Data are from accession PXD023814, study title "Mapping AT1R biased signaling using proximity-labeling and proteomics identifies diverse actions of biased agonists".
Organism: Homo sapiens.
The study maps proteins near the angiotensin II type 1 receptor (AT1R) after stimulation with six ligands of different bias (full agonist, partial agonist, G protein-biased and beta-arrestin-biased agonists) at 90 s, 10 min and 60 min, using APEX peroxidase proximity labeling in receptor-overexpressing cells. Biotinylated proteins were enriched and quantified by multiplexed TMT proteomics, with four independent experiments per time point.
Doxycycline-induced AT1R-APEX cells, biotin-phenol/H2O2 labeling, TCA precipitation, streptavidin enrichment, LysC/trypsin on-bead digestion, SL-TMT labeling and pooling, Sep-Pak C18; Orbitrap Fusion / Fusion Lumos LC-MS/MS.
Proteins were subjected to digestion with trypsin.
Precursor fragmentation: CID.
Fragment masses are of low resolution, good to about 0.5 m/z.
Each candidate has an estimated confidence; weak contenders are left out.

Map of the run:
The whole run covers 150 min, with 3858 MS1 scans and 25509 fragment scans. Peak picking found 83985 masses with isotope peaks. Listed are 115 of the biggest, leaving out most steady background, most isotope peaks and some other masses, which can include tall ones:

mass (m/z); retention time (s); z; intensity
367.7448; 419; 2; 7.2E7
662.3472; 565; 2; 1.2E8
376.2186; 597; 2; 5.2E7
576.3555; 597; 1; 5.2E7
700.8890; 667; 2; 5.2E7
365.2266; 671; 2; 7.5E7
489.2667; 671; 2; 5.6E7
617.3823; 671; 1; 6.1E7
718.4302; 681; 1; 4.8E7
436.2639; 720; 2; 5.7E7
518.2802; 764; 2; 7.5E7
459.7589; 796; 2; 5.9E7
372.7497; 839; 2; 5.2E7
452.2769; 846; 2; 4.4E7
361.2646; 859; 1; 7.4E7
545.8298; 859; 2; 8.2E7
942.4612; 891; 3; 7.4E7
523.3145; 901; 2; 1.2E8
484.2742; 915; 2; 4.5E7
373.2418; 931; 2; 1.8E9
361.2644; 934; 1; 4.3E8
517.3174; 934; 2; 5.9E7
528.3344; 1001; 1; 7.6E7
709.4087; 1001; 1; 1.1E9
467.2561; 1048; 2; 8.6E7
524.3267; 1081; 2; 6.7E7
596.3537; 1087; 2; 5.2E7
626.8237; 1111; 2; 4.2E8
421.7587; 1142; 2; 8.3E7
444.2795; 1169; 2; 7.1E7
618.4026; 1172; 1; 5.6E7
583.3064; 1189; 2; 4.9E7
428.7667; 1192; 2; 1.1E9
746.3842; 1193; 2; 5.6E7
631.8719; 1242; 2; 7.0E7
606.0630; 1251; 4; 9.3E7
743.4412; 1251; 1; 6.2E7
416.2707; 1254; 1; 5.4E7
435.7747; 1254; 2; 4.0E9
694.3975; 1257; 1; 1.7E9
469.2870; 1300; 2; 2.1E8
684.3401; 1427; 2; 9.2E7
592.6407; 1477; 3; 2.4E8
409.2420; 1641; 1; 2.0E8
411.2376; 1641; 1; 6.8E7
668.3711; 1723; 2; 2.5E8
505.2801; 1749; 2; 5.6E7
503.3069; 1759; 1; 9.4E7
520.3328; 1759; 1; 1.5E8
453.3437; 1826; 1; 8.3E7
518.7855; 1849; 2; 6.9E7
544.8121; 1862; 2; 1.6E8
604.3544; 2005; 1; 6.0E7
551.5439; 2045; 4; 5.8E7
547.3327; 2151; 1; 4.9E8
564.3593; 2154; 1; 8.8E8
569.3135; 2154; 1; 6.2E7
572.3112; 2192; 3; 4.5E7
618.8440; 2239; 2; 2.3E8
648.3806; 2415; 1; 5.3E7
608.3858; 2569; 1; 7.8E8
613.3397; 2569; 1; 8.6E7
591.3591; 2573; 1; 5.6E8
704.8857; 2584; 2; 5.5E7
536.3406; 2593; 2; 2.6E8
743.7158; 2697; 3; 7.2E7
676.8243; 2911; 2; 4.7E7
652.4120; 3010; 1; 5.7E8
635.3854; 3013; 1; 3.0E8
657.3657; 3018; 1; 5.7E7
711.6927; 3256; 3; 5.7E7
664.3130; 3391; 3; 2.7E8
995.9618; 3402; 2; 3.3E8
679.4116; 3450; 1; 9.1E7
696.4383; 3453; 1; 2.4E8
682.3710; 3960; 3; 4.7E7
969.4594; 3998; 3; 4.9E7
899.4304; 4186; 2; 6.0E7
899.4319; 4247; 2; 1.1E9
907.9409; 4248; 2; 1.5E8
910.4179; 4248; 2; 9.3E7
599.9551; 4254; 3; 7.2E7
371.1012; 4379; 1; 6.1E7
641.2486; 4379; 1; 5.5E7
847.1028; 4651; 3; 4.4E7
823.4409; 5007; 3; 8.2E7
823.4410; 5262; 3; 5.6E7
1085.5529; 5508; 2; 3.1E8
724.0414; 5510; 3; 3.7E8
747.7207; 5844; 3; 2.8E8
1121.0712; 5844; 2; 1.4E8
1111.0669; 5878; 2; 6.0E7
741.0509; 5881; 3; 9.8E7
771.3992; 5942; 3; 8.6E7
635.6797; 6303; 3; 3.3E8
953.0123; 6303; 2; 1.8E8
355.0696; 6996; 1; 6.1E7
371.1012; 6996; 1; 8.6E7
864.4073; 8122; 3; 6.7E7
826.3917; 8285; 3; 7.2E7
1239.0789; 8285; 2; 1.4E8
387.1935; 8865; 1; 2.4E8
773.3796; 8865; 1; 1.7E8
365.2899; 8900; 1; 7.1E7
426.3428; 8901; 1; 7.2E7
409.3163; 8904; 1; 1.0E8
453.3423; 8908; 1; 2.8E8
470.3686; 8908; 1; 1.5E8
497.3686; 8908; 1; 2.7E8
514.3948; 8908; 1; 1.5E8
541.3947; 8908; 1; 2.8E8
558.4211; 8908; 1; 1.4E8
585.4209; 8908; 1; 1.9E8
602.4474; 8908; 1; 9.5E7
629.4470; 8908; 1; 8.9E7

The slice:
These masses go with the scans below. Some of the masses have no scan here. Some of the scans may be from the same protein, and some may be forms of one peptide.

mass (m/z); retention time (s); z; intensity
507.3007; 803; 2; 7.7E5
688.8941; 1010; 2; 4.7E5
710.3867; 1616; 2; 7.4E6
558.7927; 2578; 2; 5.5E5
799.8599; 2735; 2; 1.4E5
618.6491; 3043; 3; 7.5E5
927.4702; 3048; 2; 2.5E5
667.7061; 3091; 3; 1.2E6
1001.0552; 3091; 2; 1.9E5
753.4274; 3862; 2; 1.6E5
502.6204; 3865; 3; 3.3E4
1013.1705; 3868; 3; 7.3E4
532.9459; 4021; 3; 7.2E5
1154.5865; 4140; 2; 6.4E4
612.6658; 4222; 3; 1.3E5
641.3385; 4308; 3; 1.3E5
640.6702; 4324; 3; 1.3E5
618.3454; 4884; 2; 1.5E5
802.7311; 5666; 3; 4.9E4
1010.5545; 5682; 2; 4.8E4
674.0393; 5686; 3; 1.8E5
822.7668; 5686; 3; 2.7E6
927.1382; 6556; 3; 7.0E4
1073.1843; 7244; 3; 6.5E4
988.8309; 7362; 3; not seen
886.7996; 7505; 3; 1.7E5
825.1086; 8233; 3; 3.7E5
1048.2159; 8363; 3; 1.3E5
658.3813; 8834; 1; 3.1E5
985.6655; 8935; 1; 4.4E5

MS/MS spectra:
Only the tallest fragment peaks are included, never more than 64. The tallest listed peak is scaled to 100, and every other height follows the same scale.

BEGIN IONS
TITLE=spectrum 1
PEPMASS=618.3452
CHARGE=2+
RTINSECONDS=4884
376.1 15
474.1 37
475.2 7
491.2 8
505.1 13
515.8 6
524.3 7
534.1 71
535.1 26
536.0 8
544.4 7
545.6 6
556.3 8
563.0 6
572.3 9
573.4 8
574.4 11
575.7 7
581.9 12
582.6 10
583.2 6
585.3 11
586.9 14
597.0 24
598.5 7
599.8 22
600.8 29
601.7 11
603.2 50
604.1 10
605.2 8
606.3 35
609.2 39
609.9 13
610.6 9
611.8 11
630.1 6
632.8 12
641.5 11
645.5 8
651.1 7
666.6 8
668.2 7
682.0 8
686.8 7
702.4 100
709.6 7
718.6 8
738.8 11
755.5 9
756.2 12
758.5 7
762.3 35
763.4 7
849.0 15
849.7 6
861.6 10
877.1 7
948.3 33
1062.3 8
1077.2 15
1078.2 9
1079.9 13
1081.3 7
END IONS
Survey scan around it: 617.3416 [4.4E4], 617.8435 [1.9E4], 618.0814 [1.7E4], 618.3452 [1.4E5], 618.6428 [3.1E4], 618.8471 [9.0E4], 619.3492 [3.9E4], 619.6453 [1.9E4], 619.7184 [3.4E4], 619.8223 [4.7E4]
Candidates:
- (tmt)-EDLDFVLR: 0.99
From: Multidrug resistance-associated protein 1 (ABCC1, P33527)
Marked peaks:
534.1,y4
762.3,y6
474.1,b2
702.4,b4
948.3,b6
609.2,precursor-H2O(2+)
475.2,b2 M+1
535.1,y4 M+1
763.4,y6 M+1

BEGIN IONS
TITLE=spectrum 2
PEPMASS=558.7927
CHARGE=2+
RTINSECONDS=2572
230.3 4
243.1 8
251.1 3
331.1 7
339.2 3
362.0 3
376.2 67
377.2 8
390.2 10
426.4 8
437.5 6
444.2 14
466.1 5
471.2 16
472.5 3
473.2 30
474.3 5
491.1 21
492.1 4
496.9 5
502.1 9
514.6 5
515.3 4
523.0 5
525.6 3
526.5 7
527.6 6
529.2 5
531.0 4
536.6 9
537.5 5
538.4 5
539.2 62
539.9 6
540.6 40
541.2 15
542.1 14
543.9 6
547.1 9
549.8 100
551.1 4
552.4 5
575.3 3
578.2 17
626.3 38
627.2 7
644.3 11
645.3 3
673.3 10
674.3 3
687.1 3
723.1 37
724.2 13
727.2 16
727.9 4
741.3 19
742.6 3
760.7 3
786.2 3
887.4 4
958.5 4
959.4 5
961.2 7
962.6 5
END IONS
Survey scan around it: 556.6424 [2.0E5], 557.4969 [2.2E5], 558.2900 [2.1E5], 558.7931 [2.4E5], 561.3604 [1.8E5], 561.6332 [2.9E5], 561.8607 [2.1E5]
Candidates:
- (ac)-AEFTSYK(tmt): 0.99
From: Leucine zipper protein 1 (LUZP1, Q86V48)
Marked peaks:
376.2,y1
539.2,y2
626.3,y3
727.2,y4
502.1,y6(2+)
243.1,b2
390.2,b3
491.1,b4
578.2,b5
741.3,b6
473.2,b4-H2O
723.1,b6-H2O
549.8,precursor-H2O(2+)
377.2,y1 M+1
474.3,b4-H2O M+1
492.1,b4 M+1
627.2,y3 M+1
724.2,b6-H2O M+1

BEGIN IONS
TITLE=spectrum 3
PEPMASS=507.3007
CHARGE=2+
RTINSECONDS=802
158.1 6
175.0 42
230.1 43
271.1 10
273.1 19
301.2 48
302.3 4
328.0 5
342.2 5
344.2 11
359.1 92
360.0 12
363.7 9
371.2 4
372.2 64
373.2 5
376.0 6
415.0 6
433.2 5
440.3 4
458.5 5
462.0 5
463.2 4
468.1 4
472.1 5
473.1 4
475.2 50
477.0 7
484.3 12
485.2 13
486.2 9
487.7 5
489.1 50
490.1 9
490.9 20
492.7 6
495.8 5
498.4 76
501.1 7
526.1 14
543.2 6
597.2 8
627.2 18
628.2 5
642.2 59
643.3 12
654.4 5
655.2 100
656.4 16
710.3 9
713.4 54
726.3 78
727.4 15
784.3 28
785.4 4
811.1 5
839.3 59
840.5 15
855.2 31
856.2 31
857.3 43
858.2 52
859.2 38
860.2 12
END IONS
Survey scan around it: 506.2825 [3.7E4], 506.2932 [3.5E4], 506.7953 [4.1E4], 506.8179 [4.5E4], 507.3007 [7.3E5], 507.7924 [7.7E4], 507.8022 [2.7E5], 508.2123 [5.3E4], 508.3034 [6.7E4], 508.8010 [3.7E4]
Candidates:
- (tmt)-AAPGEALR: 0.99
From: Leucine zipper protein 1 (LUZP1, Q86V48)
Marked peaks:
175.0,y1
359.1,y3
642.2,y6
713.4,y7
301.2,b1
372.2,b2
526.1,b4
655.2,b5
726.3,b6
839.3,b7
158.1,y1-NH3
271.1,y2-NH3
342.2,y3-NH3
273.1,a1
344.2,a2
498.4,precursor-H2O(2+)
360.0,y3 M+1
373.2,b2 M+1
643.3,y6 M+1
656.4,b5 M+1
727.4,b6 M+1

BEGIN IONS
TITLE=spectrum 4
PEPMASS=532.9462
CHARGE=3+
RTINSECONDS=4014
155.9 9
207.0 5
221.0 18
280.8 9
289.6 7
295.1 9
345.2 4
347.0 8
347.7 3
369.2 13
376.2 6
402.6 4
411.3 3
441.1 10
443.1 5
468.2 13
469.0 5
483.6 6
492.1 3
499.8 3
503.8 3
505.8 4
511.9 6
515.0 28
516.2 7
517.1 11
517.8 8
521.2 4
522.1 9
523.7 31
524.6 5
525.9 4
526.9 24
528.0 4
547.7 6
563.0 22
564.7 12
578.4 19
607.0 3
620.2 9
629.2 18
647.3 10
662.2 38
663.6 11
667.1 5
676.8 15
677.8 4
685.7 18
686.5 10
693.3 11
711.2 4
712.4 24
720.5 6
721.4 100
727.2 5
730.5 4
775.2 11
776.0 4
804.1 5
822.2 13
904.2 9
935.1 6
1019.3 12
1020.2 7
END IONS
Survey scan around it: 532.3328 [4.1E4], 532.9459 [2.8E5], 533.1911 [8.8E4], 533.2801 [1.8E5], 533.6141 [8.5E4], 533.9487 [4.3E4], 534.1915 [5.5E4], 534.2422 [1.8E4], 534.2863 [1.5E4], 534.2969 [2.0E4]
Candidates:
- (tmt)-DFAVLEDHTLAH: 0.99
From: Coiled-coil domain-containing protein 50 (CCDC50, Q8IVM0)
Marked peaks:
155.9,y1
441.1,y4
221.0,y4(2+)
289.6,y5(2+)
693.3,y6
347.0,y6(2+)
822.2,y7
468.2,y8(2+)
517.8,y9(2+)
369.2,y10(3+)
345.2,b1
492.1,b2
563.0,b3
662.2,b4
775.2,b5
904.2,b6
1019.3,b7
629.2,b9(2+)
685.7,b10(2+)
721.4,b11(2+)
620.2,b9-H2O(2+)
676.8,b10-H2O(2+)
712.4,b11-H2O(2+)
578.4,b8(2+) or y5
526.9,precursor-H2O(3+)
1020.2,b7 M+1

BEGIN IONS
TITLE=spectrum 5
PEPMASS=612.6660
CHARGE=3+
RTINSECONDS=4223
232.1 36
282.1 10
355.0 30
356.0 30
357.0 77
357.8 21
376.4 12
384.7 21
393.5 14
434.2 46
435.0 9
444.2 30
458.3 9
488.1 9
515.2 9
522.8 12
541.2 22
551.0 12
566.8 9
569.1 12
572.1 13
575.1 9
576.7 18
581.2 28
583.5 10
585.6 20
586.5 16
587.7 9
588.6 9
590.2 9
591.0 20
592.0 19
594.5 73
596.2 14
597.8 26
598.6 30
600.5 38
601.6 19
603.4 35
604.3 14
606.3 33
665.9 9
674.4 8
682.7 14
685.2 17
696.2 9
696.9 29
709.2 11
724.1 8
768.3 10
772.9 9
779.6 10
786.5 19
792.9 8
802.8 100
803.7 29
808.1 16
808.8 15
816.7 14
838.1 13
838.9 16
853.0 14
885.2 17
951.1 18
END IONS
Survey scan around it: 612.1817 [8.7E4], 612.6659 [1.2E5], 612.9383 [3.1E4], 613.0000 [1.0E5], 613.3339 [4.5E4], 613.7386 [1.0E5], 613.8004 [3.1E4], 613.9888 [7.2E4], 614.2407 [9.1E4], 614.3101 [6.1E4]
Candidates:
- (tmt)-AGDVITVLEQHPDGR: 0.99
From: Caskin-2 (CASKIN2, Q8WXE0)
Marked peaks:
232.1,y2
444.2,y4
581.2,y5
709.2,y6
786.5,b6
696.9,b11(2+)
802.8,b13(2+)
434.2,b7-H2O(2+)
768.3,y14(2+) or b6-H2O

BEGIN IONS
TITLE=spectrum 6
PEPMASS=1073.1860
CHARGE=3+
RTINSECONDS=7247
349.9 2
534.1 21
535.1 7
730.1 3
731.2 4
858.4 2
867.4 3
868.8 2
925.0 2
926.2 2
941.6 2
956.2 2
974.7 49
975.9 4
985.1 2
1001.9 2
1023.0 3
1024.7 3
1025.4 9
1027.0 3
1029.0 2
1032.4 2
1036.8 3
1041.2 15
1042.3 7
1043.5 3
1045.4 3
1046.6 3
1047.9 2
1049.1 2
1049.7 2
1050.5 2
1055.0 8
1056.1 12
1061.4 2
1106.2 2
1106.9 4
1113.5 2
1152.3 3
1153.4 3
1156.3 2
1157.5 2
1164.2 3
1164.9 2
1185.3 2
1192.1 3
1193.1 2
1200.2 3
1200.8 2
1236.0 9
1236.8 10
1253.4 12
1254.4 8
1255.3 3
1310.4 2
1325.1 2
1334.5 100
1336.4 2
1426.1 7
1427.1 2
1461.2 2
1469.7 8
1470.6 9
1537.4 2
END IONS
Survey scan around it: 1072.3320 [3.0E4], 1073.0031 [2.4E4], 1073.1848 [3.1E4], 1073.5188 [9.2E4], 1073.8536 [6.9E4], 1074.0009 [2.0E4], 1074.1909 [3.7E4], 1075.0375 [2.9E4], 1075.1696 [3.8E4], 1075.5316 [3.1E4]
Candidates: no reliable match

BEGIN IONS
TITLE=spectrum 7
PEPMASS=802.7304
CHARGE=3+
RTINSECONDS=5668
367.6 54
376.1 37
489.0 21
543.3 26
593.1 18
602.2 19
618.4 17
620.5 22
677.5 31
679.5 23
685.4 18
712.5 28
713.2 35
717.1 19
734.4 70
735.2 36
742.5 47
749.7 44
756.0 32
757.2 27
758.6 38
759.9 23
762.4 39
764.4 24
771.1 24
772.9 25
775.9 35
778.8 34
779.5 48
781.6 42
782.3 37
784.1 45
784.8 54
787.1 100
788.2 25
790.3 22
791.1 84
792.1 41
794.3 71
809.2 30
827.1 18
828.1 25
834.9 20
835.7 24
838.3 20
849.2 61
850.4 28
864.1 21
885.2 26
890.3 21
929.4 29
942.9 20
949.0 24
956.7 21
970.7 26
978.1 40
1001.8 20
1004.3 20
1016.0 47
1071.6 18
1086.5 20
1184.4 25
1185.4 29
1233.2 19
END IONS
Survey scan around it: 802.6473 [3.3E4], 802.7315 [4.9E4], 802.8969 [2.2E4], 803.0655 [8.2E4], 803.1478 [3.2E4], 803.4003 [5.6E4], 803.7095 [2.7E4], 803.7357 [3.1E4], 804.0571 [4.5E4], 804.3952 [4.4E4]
Candidates:
- (tmt)-SSELYFEVDEEDPNFK(tmt): 0.99
From: Lipopolysaccharide-responsive and beige-like anchor protein (LRBA, P50851)
Marked peaks:
376.1,y1
734.4,y4
367.6,y4(2+)
849.2,y5
1001.8,y14(2+)
809.2,b5
1184.4,b8
593.1,b8(2+)
779.5,b11(2+)
885.2,b13(2+)
1016.0,b15(2+)
850.4,y5 M+1

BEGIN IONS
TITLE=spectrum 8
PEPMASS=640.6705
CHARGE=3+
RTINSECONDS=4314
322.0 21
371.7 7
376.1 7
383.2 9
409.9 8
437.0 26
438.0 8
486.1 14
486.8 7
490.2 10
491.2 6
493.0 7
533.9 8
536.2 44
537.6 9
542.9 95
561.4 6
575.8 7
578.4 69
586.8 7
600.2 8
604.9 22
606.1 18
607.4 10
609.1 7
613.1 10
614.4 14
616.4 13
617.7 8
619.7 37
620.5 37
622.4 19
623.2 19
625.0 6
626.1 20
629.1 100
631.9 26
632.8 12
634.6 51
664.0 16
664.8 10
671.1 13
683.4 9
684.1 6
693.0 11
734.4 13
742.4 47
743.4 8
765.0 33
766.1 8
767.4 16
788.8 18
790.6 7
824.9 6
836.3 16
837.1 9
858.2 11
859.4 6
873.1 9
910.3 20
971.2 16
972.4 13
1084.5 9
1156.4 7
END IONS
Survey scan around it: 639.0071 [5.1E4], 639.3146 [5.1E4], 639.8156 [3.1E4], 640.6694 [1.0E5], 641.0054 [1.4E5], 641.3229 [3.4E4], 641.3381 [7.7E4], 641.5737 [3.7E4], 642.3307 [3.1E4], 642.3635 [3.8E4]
Candidates:
- (tmt)-LQEEELLATQVDM(ox)R: 0.99
From: Coiled-coil domain-containing protein 50 (CCDC50, Q8IVM0)
Marked peaks:
322.0,y2
437.0,y3
536.2,y4
664.0,y5
765.0,y6
383.2,y6(2+)
836.3,y7
600.2,b3
858.2,b5
971.2,b6
1084.5,b7
542.9,b7(2+)
578.4,b8(2+)
629.1,b9(2+)
693.0,b10(2+)
742.4,b11(2+)
533.9,b7-H2O(2+)
619.7,b9-H2O(2+)
634.6,precursor-H2O(3+)
438.0,y3 M+1
766.1,y6 M+1
859.4,b5 M+1

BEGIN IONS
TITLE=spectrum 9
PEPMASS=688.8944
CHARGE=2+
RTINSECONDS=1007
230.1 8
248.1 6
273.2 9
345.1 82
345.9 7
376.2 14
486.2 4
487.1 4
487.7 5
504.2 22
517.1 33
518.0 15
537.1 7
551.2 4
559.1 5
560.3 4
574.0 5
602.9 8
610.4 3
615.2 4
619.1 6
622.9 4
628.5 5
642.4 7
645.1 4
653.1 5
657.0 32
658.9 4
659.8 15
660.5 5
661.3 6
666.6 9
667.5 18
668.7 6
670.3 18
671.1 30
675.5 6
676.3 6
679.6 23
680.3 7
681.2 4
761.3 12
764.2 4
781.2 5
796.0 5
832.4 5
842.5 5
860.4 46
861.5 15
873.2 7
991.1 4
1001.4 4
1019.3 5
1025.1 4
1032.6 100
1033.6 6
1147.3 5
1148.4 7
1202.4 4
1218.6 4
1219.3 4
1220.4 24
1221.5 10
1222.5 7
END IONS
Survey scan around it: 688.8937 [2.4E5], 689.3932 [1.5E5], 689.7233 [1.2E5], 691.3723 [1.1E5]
Candidates:
- (tmt)-N(deam)GDVTGVQK(tmt): 0.99
From: Caskin-2 (CASKIN2, Q8WXE0)
Marked peaks:
376.2,y1
504.2,y2
660.5,y4
761.3,y5
860.4,y6
1032.6,y8
345.1,b1
517.1,b3
873.2,b7
1001.4,b8
486.2,y2-H2O
842.5,y6-H2O
679.6,precursor-H2O(2+)
861.5,y6 M+1
1033.6,y8 M+1

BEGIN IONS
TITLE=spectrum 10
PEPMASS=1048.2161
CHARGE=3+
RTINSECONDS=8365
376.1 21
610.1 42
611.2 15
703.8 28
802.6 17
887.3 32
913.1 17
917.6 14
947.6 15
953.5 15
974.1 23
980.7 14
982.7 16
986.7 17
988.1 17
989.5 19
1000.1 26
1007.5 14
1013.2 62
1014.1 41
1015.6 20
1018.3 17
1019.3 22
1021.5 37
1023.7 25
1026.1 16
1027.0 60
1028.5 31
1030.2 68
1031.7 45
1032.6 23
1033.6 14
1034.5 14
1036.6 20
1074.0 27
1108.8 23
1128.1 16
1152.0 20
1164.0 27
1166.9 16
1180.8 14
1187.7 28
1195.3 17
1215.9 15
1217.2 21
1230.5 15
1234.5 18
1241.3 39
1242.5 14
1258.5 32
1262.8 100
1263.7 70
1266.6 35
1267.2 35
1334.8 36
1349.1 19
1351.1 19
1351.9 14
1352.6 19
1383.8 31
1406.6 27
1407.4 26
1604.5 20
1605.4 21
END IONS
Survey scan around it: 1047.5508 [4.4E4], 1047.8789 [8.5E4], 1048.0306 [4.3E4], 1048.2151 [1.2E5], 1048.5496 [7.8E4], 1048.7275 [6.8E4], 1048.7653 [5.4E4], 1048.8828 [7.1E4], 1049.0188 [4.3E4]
Candidates:
- (tmt)-GEDEYANVDAIVVSVGVDEEIVYAK(tmt) as its M+1 isotope: 0.85
- other: 0.15
From: FACT complex subunit SPT16 (SUPT16H, Q9Y5B9)
Marked peaks:
376.1,y1
610.1,y3
1351.9,y10
1018.3,y17(2+)
1406.6,b11
974.1,b17(2+)
1031.7,b18(2+)
1217.2,b21(2+)
1266.6,b22(2+)
1383.8,b24(2+)
887.3,b15-H2O(2+)
611.2,y3 M+1
1407.4,b11 M+1

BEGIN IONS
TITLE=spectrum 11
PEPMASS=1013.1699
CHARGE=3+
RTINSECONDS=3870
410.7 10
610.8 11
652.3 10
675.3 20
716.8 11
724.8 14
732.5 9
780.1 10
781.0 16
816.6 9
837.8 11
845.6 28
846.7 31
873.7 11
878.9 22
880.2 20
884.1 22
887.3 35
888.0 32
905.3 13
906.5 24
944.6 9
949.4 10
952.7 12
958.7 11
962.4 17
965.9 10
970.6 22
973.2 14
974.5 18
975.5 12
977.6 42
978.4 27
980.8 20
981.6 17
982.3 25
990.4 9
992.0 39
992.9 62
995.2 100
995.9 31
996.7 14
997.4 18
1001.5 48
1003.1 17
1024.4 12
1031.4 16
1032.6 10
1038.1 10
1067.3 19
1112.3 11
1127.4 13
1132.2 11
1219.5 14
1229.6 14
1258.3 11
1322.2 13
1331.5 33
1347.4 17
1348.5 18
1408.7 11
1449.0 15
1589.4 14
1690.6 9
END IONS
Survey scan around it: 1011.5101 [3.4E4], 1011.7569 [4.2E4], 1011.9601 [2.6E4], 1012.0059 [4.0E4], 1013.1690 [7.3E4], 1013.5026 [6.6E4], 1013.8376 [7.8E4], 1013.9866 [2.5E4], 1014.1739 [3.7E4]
Candidates:
- (tmt)-TSSLESASNIELQTTNTSYEEM(ox)K(tmt): 0.99
From: Lipopolysaccharide-responsive and beige-like anchor protein (LRBA, P50851)
Marked peaks:
652.3,y3
1031.4,y6
1347.4,y9
845.6,y12(2+)
1067.3,y16(2+)
1219.5,b10
675.3,b11(2+)
1331.5,b22(2+)
1229.6,y8-NH3
974.5,b8-H2O
995.2,b17-H2O(2+)
887.3,b15-H2O(2+) or b7-H2O
944.6,y5 or b16-H2O(2+)
1258.3,b21(2+) or y20-H2O(2+)
975.5,b8-H2O M+1
1032.6,y6 M+1

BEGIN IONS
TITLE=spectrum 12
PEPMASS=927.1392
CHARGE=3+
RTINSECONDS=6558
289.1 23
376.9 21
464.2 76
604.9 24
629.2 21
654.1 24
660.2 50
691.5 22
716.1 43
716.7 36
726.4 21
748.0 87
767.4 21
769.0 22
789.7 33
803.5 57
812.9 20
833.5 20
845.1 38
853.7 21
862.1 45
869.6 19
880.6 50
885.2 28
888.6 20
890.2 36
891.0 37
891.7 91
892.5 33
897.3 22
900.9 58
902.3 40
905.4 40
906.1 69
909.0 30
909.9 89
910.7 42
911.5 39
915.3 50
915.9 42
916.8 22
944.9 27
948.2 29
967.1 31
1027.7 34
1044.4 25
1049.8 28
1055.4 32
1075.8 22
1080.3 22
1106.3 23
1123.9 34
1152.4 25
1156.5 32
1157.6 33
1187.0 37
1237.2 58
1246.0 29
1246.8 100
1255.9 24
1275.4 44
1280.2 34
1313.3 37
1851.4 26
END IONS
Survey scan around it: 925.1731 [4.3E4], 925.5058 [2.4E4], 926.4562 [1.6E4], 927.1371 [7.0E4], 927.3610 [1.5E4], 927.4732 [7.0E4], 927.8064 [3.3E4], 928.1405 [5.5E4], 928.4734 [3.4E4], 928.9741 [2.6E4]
Candidates:
- (tmt)-AYPVSGSPEYLTEDLPDSIQVGGR: 0.90
From: PHD finger protein 3 (PHF3, Q92576)
Marked peaks:
289.1,y3
629.2,y6
716.1,y7
1156.5,y11
944.9,y17(2+)
464.2,b2
660.2,b4
748.0,b12(2+)
869.6,b14(2+)
1075.8,b18(2+)
1246.0,b21(2+)
803.5,b13-H2O(2+)
1237.2,b21-H2O(2+)

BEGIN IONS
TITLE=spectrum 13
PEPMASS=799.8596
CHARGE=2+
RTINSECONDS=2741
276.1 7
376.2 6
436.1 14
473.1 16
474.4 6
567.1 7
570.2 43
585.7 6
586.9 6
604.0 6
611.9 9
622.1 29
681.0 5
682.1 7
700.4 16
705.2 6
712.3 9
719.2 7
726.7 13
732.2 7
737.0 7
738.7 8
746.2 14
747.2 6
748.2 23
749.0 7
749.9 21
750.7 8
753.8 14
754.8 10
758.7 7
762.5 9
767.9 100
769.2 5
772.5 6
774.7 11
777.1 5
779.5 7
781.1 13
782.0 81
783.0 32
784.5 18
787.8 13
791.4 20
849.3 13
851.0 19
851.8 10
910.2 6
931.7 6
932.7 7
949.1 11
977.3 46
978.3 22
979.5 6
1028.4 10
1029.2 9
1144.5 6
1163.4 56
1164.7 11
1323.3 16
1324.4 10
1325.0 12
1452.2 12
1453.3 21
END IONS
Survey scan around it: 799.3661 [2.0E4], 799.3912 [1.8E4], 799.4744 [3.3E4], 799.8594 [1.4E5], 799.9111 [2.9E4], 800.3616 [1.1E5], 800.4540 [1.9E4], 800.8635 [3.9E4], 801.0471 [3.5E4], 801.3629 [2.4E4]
Candidates:
- (tmt)-AQDGFTQWC(cam)EQ: 0.99
From: GRB10-interacting GYF protein 2 (GIGYF2, Q6Y7W6)
Marked peaks:
276.1,y2
436.1,y3
622.1,y4
749.9,y5
851.0,y6
748.2,b5
849.3,b6
977.3,b7
1163.4,b8
1323.3,b9
1452.2,b10
604.0,y4-H2O
732.2,y5-H2O
749.0,b5 M+1
978.3,b7 M+1
1324.4,b9 M+1

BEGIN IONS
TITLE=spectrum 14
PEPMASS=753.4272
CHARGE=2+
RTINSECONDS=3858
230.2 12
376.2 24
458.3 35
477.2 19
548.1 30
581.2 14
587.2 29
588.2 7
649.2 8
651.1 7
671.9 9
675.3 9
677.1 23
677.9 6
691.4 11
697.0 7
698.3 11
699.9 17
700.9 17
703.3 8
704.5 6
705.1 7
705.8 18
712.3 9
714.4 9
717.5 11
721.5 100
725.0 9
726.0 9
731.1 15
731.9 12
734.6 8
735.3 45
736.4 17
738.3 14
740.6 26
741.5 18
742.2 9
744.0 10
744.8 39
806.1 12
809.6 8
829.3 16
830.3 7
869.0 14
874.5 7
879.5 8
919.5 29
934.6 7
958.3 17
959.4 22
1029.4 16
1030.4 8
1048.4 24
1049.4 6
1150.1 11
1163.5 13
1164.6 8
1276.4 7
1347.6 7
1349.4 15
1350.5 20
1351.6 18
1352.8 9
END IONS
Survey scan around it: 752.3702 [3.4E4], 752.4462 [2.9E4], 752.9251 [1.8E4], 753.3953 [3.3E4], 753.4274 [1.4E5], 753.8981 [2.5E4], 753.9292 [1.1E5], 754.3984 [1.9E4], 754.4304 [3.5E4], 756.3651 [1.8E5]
Candidates:
- (tmt)-LDELEEATK(tmt): 0.99
From: Leucine zipper protein 1 (LUZP1, Q86V48)
Marked peaks:
376.2,y1
477.2,y2
919.5,y6
1048.4,y7
1163.5,y8
458.3,b2
587.2,b3
829.3,b5
958.3,b6
1029.4,b7
744.8,precursor-H2O(2+)
588.2,b3 M+1
830.3,b5 M+1
1049.4,y7 M+1
1164.6,y8 M+1

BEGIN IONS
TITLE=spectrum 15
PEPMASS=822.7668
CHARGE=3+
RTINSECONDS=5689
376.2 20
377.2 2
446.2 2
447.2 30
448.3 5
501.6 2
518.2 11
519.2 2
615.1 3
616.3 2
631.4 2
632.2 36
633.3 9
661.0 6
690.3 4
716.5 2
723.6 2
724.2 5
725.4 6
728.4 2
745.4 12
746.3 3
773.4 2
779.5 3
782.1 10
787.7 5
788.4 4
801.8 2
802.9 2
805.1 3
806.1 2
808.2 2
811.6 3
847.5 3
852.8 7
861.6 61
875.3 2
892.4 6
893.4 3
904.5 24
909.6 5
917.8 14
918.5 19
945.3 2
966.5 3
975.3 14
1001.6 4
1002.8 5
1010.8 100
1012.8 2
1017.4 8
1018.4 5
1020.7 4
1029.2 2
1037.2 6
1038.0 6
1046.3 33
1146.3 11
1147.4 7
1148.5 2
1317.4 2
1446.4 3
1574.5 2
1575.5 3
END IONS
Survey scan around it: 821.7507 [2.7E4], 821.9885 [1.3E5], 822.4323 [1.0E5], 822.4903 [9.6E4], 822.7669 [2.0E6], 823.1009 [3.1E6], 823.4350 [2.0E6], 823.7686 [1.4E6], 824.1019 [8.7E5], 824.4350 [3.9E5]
Candidates:
- (tmt)-SAPM(ox)LGGC(cam)QLGFGAPSSLNK(tmt): 0.25
- (tmt)-C(cam)QDLSALLHELSNDGAHK(tmt): 0.05
- other: 0.70
More than one sequence is compatible with the scan.
From: Zinc finger protein GLI2 (GLI2, P10070), if the peptide is right
Marked peaks, taking the likeliest candidate:
376.2,y1
690.3,y4
861.6,y15(2+)
917.8,y16(2+)
632.2,b4
745.4,b5
1046.3,b19(2+)
377.2,y1 M+1
633.3,b4 M+1
746.3,b5 M+1

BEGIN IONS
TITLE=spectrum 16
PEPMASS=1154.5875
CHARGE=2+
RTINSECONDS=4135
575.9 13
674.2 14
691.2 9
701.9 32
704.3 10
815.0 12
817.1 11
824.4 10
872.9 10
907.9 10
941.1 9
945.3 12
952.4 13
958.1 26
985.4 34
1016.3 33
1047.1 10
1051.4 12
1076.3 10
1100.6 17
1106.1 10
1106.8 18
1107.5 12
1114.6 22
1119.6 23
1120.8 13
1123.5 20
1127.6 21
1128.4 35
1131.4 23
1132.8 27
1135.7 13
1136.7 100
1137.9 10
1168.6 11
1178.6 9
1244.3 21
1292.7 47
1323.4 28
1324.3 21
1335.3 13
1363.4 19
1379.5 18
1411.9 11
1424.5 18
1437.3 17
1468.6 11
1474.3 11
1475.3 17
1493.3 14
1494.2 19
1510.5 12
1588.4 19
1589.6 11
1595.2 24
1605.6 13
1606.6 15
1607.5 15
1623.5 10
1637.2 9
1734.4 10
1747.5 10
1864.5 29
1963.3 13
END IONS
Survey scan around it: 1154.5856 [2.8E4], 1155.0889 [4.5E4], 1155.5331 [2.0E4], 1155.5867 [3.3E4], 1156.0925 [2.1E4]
Candidates:
- (tmt)-VDEEIGLC(cam)SSTSVQAASGIR: 0.90
From: Lipopolysaccharide-responsive and beige-like anchor protein (LRBA, P50851)
Marked peaks:
1076.3,y11
1323.4,y13
1493.3,y15
1864.5,y18
815.0,b5
985.4,b7
1734.4,b14
674.2,a4
701.9,b4 or y7
1606.6,y16 or b13
1324.3,y13 M+1

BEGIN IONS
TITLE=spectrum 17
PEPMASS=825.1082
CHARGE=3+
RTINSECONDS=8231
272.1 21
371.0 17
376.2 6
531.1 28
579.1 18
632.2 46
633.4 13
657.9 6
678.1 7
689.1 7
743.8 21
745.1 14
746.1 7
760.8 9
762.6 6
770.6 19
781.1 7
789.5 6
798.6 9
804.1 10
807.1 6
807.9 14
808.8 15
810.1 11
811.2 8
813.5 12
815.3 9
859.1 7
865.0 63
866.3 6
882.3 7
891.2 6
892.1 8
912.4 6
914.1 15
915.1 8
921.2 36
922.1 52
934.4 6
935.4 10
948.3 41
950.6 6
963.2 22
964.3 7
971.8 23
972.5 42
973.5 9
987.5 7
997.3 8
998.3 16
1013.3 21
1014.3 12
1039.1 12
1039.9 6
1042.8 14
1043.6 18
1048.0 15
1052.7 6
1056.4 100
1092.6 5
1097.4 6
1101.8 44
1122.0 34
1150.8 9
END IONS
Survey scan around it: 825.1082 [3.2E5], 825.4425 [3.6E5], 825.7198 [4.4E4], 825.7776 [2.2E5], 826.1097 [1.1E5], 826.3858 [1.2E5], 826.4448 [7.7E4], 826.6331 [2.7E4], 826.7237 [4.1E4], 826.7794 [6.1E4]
Candidates:
- (tmt)-IEEDVVVTDSGIELLTC(cam)VPR: 0.90
From: Xaa-Pro dipeptidase (PEPD, P12955)
Marked peaks:
272.1,y2
371.0,y3
531.1,y4
632.2,y5
745.1,y6
987.5,y8
579.1,y10(2+)
815.3,b5
914.1,b6
1013.3,b7
743.8,b12(2+)
808.8,b13(2+)
865.0,b14(2+)
921.2,b15(2+)
972.5,b16(2+)
1101.8,b18(2+)
912.4,b15-H2O(2+)
1042.8,b17-H2O(2+)
1092.6,b18-H2O(2+)
633.4,y5 M+1
746.1,y6 M+1
915.1,b6 M+1
1014.3,b7 M+1

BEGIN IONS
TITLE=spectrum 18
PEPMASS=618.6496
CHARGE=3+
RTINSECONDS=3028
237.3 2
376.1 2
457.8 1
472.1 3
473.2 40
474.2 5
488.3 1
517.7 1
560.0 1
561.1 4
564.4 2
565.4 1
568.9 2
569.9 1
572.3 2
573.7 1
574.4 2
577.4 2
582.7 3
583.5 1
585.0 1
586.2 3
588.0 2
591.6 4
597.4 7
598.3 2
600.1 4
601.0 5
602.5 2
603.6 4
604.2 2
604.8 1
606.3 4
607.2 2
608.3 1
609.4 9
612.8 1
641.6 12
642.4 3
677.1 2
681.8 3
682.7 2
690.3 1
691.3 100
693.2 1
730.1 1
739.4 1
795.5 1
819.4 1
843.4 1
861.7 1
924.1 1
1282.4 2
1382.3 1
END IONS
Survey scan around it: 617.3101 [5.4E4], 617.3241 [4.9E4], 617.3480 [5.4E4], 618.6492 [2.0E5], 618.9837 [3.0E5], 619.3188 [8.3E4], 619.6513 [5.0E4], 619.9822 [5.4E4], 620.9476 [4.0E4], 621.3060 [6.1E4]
Candidates:
- (tmt)-YESWEDDQVPK(tmt): 0.99
From: Lipopolysaccharide-responsive and beige-like anchor protein (LRBA, P50851)
Marked peaks:
376.1,y1
473.2,y2
237.3,y2(2+)
609.4,b3
1282.4,b8
641.6,b8(2+)
691.3,b9(2+)
474.2,y2 M+1

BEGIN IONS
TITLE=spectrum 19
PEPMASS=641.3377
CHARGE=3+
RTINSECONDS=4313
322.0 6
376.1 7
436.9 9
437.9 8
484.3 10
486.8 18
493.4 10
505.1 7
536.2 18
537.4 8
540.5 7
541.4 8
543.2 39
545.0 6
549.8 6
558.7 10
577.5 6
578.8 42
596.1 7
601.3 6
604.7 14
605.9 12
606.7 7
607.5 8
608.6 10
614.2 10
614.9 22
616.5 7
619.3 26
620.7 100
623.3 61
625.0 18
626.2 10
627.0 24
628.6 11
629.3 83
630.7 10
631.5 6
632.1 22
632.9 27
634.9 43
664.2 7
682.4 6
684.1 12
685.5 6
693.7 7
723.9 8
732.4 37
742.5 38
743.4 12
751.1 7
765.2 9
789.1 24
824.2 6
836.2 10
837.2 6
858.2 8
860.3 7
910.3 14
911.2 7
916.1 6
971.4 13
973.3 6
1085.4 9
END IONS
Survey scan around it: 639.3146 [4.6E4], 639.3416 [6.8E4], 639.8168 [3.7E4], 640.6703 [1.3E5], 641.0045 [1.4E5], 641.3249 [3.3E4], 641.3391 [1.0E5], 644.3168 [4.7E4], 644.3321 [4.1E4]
Candidates:
- (tmt)-LQEEELLATQVDM(ox)R as its M+2 isotope: 0.65
- other: 0.35
From: Coiled-coil domain-containing protein 50 (CCDC50, Q8IVM0), if the peptide is right
Marked peaks:
322.0,y2
536.2,y4
664.2,y5
765.2,y6
836.2,y7
971.4,b6
543.2,b7(2+)
578.8,b8(2+)
629.3,b9(2+)
742.5,b11(2+)
684.1,b10-H2O(2+)
634.9,precursor-H2O(3+)
537.4,y4 M+1
837.2,y7 M+1

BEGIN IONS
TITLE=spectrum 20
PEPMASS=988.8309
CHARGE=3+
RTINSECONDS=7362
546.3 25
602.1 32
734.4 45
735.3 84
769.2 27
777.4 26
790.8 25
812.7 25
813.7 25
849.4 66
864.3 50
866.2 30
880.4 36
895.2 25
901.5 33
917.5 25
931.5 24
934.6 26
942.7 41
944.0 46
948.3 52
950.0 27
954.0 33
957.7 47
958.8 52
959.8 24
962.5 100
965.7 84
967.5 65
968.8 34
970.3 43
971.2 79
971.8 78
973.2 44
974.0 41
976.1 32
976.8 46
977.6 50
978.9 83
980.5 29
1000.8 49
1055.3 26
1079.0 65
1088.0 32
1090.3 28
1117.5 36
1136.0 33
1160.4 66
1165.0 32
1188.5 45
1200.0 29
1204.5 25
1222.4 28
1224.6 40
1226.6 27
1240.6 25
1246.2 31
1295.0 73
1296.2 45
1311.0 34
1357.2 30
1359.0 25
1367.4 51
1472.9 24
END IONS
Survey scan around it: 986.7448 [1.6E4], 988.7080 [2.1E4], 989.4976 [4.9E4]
Against scan 7, the neutral mass is about 558.30 Da heavier. Shared peaks include scan 7's y4 and y5. Moved by the same mass, divided by the ion's charge: scan 7's b15(2+) to 1295.0 (b21(2+) here).
Candidates:
- (tmt)-GTLSVTSSELYFEVDEEDPNFK(tmt): 0.90
From: Lipopolysaccharide-responsive and beige-like anchor protein (LRBA, P50851)
Marked peaks:
734.4,y4
849.4,y5
1222.4,y8
962.5,b8
546.3,b9(2+)
1165.0,b19(2+)
1295.0,b21(2+)
813.7,b13-H2O(2+)
790.8,y11-NH3(2+) or y11-H2O(2+)
1204.5,b10 or y8-H2O

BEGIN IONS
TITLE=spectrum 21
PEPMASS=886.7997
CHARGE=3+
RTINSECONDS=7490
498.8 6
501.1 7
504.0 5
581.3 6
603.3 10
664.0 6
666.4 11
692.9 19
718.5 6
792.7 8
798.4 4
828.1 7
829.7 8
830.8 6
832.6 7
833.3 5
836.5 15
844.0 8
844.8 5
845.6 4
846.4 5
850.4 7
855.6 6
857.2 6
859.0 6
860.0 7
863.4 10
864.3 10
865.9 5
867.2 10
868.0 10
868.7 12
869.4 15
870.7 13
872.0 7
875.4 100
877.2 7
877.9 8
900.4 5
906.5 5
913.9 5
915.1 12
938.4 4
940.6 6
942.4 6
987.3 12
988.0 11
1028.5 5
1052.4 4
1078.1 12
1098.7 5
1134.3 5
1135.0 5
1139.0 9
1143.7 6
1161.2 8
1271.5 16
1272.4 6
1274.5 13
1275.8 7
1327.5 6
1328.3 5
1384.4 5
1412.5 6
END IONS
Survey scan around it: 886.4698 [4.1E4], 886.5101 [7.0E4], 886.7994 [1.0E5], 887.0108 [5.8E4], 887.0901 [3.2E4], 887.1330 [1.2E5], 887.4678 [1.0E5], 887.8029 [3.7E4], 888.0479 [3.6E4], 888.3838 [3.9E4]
Candidates:
- (tmt)-EPLAGTSEFLGPDGAGVEVVIESR: 0.90
From: Solute carrier family 41 member 1 (SLC41A1, Q8IVJ1)
Marked peaks:
504.0,y4
603.3,y5
987.3,y9
1327.5,y13
1384.4,y14
692.9,y14(2+)
798.4,b6
1274.5,b10
666.4,b11(2+)
836.5,b15(2+)
1028.5,b19(2+)
1078.1,b20(2+)

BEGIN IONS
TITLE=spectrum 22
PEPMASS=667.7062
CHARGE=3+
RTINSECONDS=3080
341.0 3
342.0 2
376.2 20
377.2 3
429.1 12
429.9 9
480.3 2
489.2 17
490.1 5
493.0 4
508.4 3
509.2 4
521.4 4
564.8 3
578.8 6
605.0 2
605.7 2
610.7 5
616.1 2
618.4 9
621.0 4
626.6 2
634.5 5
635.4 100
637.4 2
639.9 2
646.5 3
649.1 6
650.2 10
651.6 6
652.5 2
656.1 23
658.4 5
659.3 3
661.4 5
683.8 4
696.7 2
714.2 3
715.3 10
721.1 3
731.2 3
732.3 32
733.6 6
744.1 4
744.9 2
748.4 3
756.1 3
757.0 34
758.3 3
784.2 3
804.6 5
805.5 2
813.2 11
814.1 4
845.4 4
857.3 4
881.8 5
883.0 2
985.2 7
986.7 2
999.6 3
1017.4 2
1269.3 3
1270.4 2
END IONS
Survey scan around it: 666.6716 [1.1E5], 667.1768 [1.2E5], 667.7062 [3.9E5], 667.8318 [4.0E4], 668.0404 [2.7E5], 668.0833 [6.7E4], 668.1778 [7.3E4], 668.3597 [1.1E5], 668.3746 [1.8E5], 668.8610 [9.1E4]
Candidates:
- (tmt)-EEQQLQGNINELK(tmt): 0.99
From: Early endosome antigen 1 (EEA1, Q15075)
Marked peaks:
376.2,y1
489.2,y2
618.4,y3
732.3,y4
845.4,y5
616.1,b3
744.1,b4
857.3,b5
429.1,b5(2+)
985.2,b6
578.8,b8(2+)
635.4,b9(2+)
757.0,b11(2+)
715.3,y4-NH3
377.2,y1 M+1
490.1,y2 M+1
744.9,b4 M+1

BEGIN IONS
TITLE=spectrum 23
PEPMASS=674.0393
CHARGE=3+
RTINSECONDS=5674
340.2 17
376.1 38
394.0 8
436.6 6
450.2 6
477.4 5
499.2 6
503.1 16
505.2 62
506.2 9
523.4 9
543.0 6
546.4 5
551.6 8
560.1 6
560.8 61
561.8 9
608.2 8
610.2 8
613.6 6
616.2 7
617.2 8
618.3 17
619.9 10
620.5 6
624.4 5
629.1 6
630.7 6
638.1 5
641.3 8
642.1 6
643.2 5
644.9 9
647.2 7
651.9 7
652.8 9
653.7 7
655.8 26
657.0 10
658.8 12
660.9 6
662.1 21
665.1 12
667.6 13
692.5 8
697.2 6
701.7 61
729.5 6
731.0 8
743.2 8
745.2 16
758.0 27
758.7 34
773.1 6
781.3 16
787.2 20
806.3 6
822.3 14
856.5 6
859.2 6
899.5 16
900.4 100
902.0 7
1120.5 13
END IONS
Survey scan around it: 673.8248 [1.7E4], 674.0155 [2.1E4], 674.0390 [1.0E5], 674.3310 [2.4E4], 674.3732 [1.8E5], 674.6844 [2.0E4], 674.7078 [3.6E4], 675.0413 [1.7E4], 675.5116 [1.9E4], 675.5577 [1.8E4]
Candidates:
- (tmt)-NEEQGIPLEYLEK(tmt): 0.99
From: Deoxycytidine kinase (DCK, P27707)
Marked peaks:
376.1,y1
505.2,y2
618.3,y3
781.3,y4
1120.5,y7
560.8,y7(2+)
617.2,y8(2+)
787.2,b5
900.4,b6
499.2,b7(2+)
701.7,b10(2+)
758.7,b11(2+)
506.2,y2 M+1

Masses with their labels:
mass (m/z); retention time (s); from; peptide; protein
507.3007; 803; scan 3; (tmt)-AAPGEALR; LUZP1
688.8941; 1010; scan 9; (tmt)-N(deam)GDVTGVQK(tmt); CASKIN2
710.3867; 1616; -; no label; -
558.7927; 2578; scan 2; (ac)-AEFTSYK(tmt); LUZP1
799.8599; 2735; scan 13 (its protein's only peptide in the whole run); (tmt)-AQDGFTQWC(cam)EQ; GIGYF2 (rests on one peptide)
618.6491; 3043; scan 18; (tmt)-YESWEDDQVPK(tmt); LRBA
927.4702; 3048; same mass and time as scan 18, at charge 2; (tmt)-YESWEDDQVPK(tmt); LRBA
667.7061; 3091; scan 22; (tmt)-EEQQLQGNINELK(tmt); EEA1
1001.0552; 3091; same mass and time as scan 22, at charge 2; (tmt)-EEQQLQGNINELK(tmt); EEA1
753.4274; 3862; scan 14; (tmt)-LDELEEATK(tmt); LUZP1
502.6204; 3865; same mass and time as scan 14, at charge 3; (tmt)-LDELEEATK(tmt); LUZP1
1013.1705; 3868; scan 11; (tmt)-TSSLESASNIELQTTNTSYEEM(ox)K(tmt); LRBA
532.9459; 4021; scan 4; (tmt)-DFAVLEDHTLAH; CCDC50
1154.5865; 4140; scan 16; (tmt)-VDEEIGLC(cam)SSTSVQAASGIR; LRBA
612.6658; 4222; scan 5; (tmt)-AGDVITVLEQHPDGR; CASKIN2
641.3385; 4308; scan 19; (tmt)-LQEEELLATQVDM(ox)R as its M+2 isotope (uncertain); CCDC50, if the peptide is right
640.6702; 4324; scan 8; (tmt)-LQEEELLATQVDM(ox)R; CCDC50
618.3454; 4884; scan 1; (tmt)-EDLDFVLR; ABCC1
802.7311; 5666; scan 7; (tmt)-SSELYFEVDEEDPNFK(tmt); LRBA
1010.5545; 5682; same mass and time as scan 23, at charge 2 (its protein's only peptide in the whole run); (tmt)-NEEQGIPLEYLEK(tmt); DCK (rests on one peptide)
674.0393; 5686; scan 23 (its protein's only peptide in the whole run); (tmt)-NEEQGIPLEYLEK(tmt); DCK (rests on one peptide)
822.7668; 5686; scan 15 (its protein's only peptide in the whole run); (tmt)-SAPM(ox)LGGC(cam)QLGFGAPSSLNK(tmt) (only a guess); GLI2, if the peptide is right (rests on one peptide)
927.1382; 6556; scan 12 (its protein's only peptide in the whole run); (tmt)-AYPVSGSPEYLTEDLPDSIQVGGR; PHF3 (rests on one peptide)
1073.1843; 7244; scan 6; no label; -
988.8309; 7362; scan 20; (tmt)-GTLSVTSSELYFEVDEEDPNFK(tmt); LRBA
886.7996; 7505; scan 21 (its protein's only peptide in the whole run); (tmt)-EPLAGTSEFLGPDGAGVEVVIESR; SLC41A1 (rests on one peptide)
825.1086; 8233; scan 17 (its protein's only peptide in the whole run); (tmt)-IEEDVVVTDSGIELLTC(cam)VPR; PEPD (rests on one peptide)
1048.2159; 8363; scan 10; (tmt)-GEDEYANVDAIVVSVGVDEEIVYAK(tmt) as its M+1 isotope; SUPT16H
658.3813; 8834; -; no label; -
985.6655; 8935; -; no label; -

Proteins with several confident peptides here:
- Scans 2, 3 and 14: 3 peptides of Leucine zipper protein 1 (LUZP1, Q86V48). These scans cover residues 2-8, 27-35 and 808-815 of its 1076 residues.
- Scans 4 and 8: 2 peptides of Coiled-coil domain-containing protein 50 (CCDC50, Q8IVM0). These scans cover residues 20-31 and 182-195 of its 306 residues. Scan 19 may belong here too.
- Scans 5 and 9: 2 peptides of Caskin-2 (CASKIN2, Q8WXE0). These scans cover residues 13-21 and 305-319 of its 1202 residues.
- Scans 7, 11, 16, 18 and 20: 5 peptides of Lipopolysaccharide-responsive and beige-like anchor protein (LRBA, P50851). These scans cover residues 943-962, 998-1020, 2095-2116 and 2288-2298 of its 2863 residues.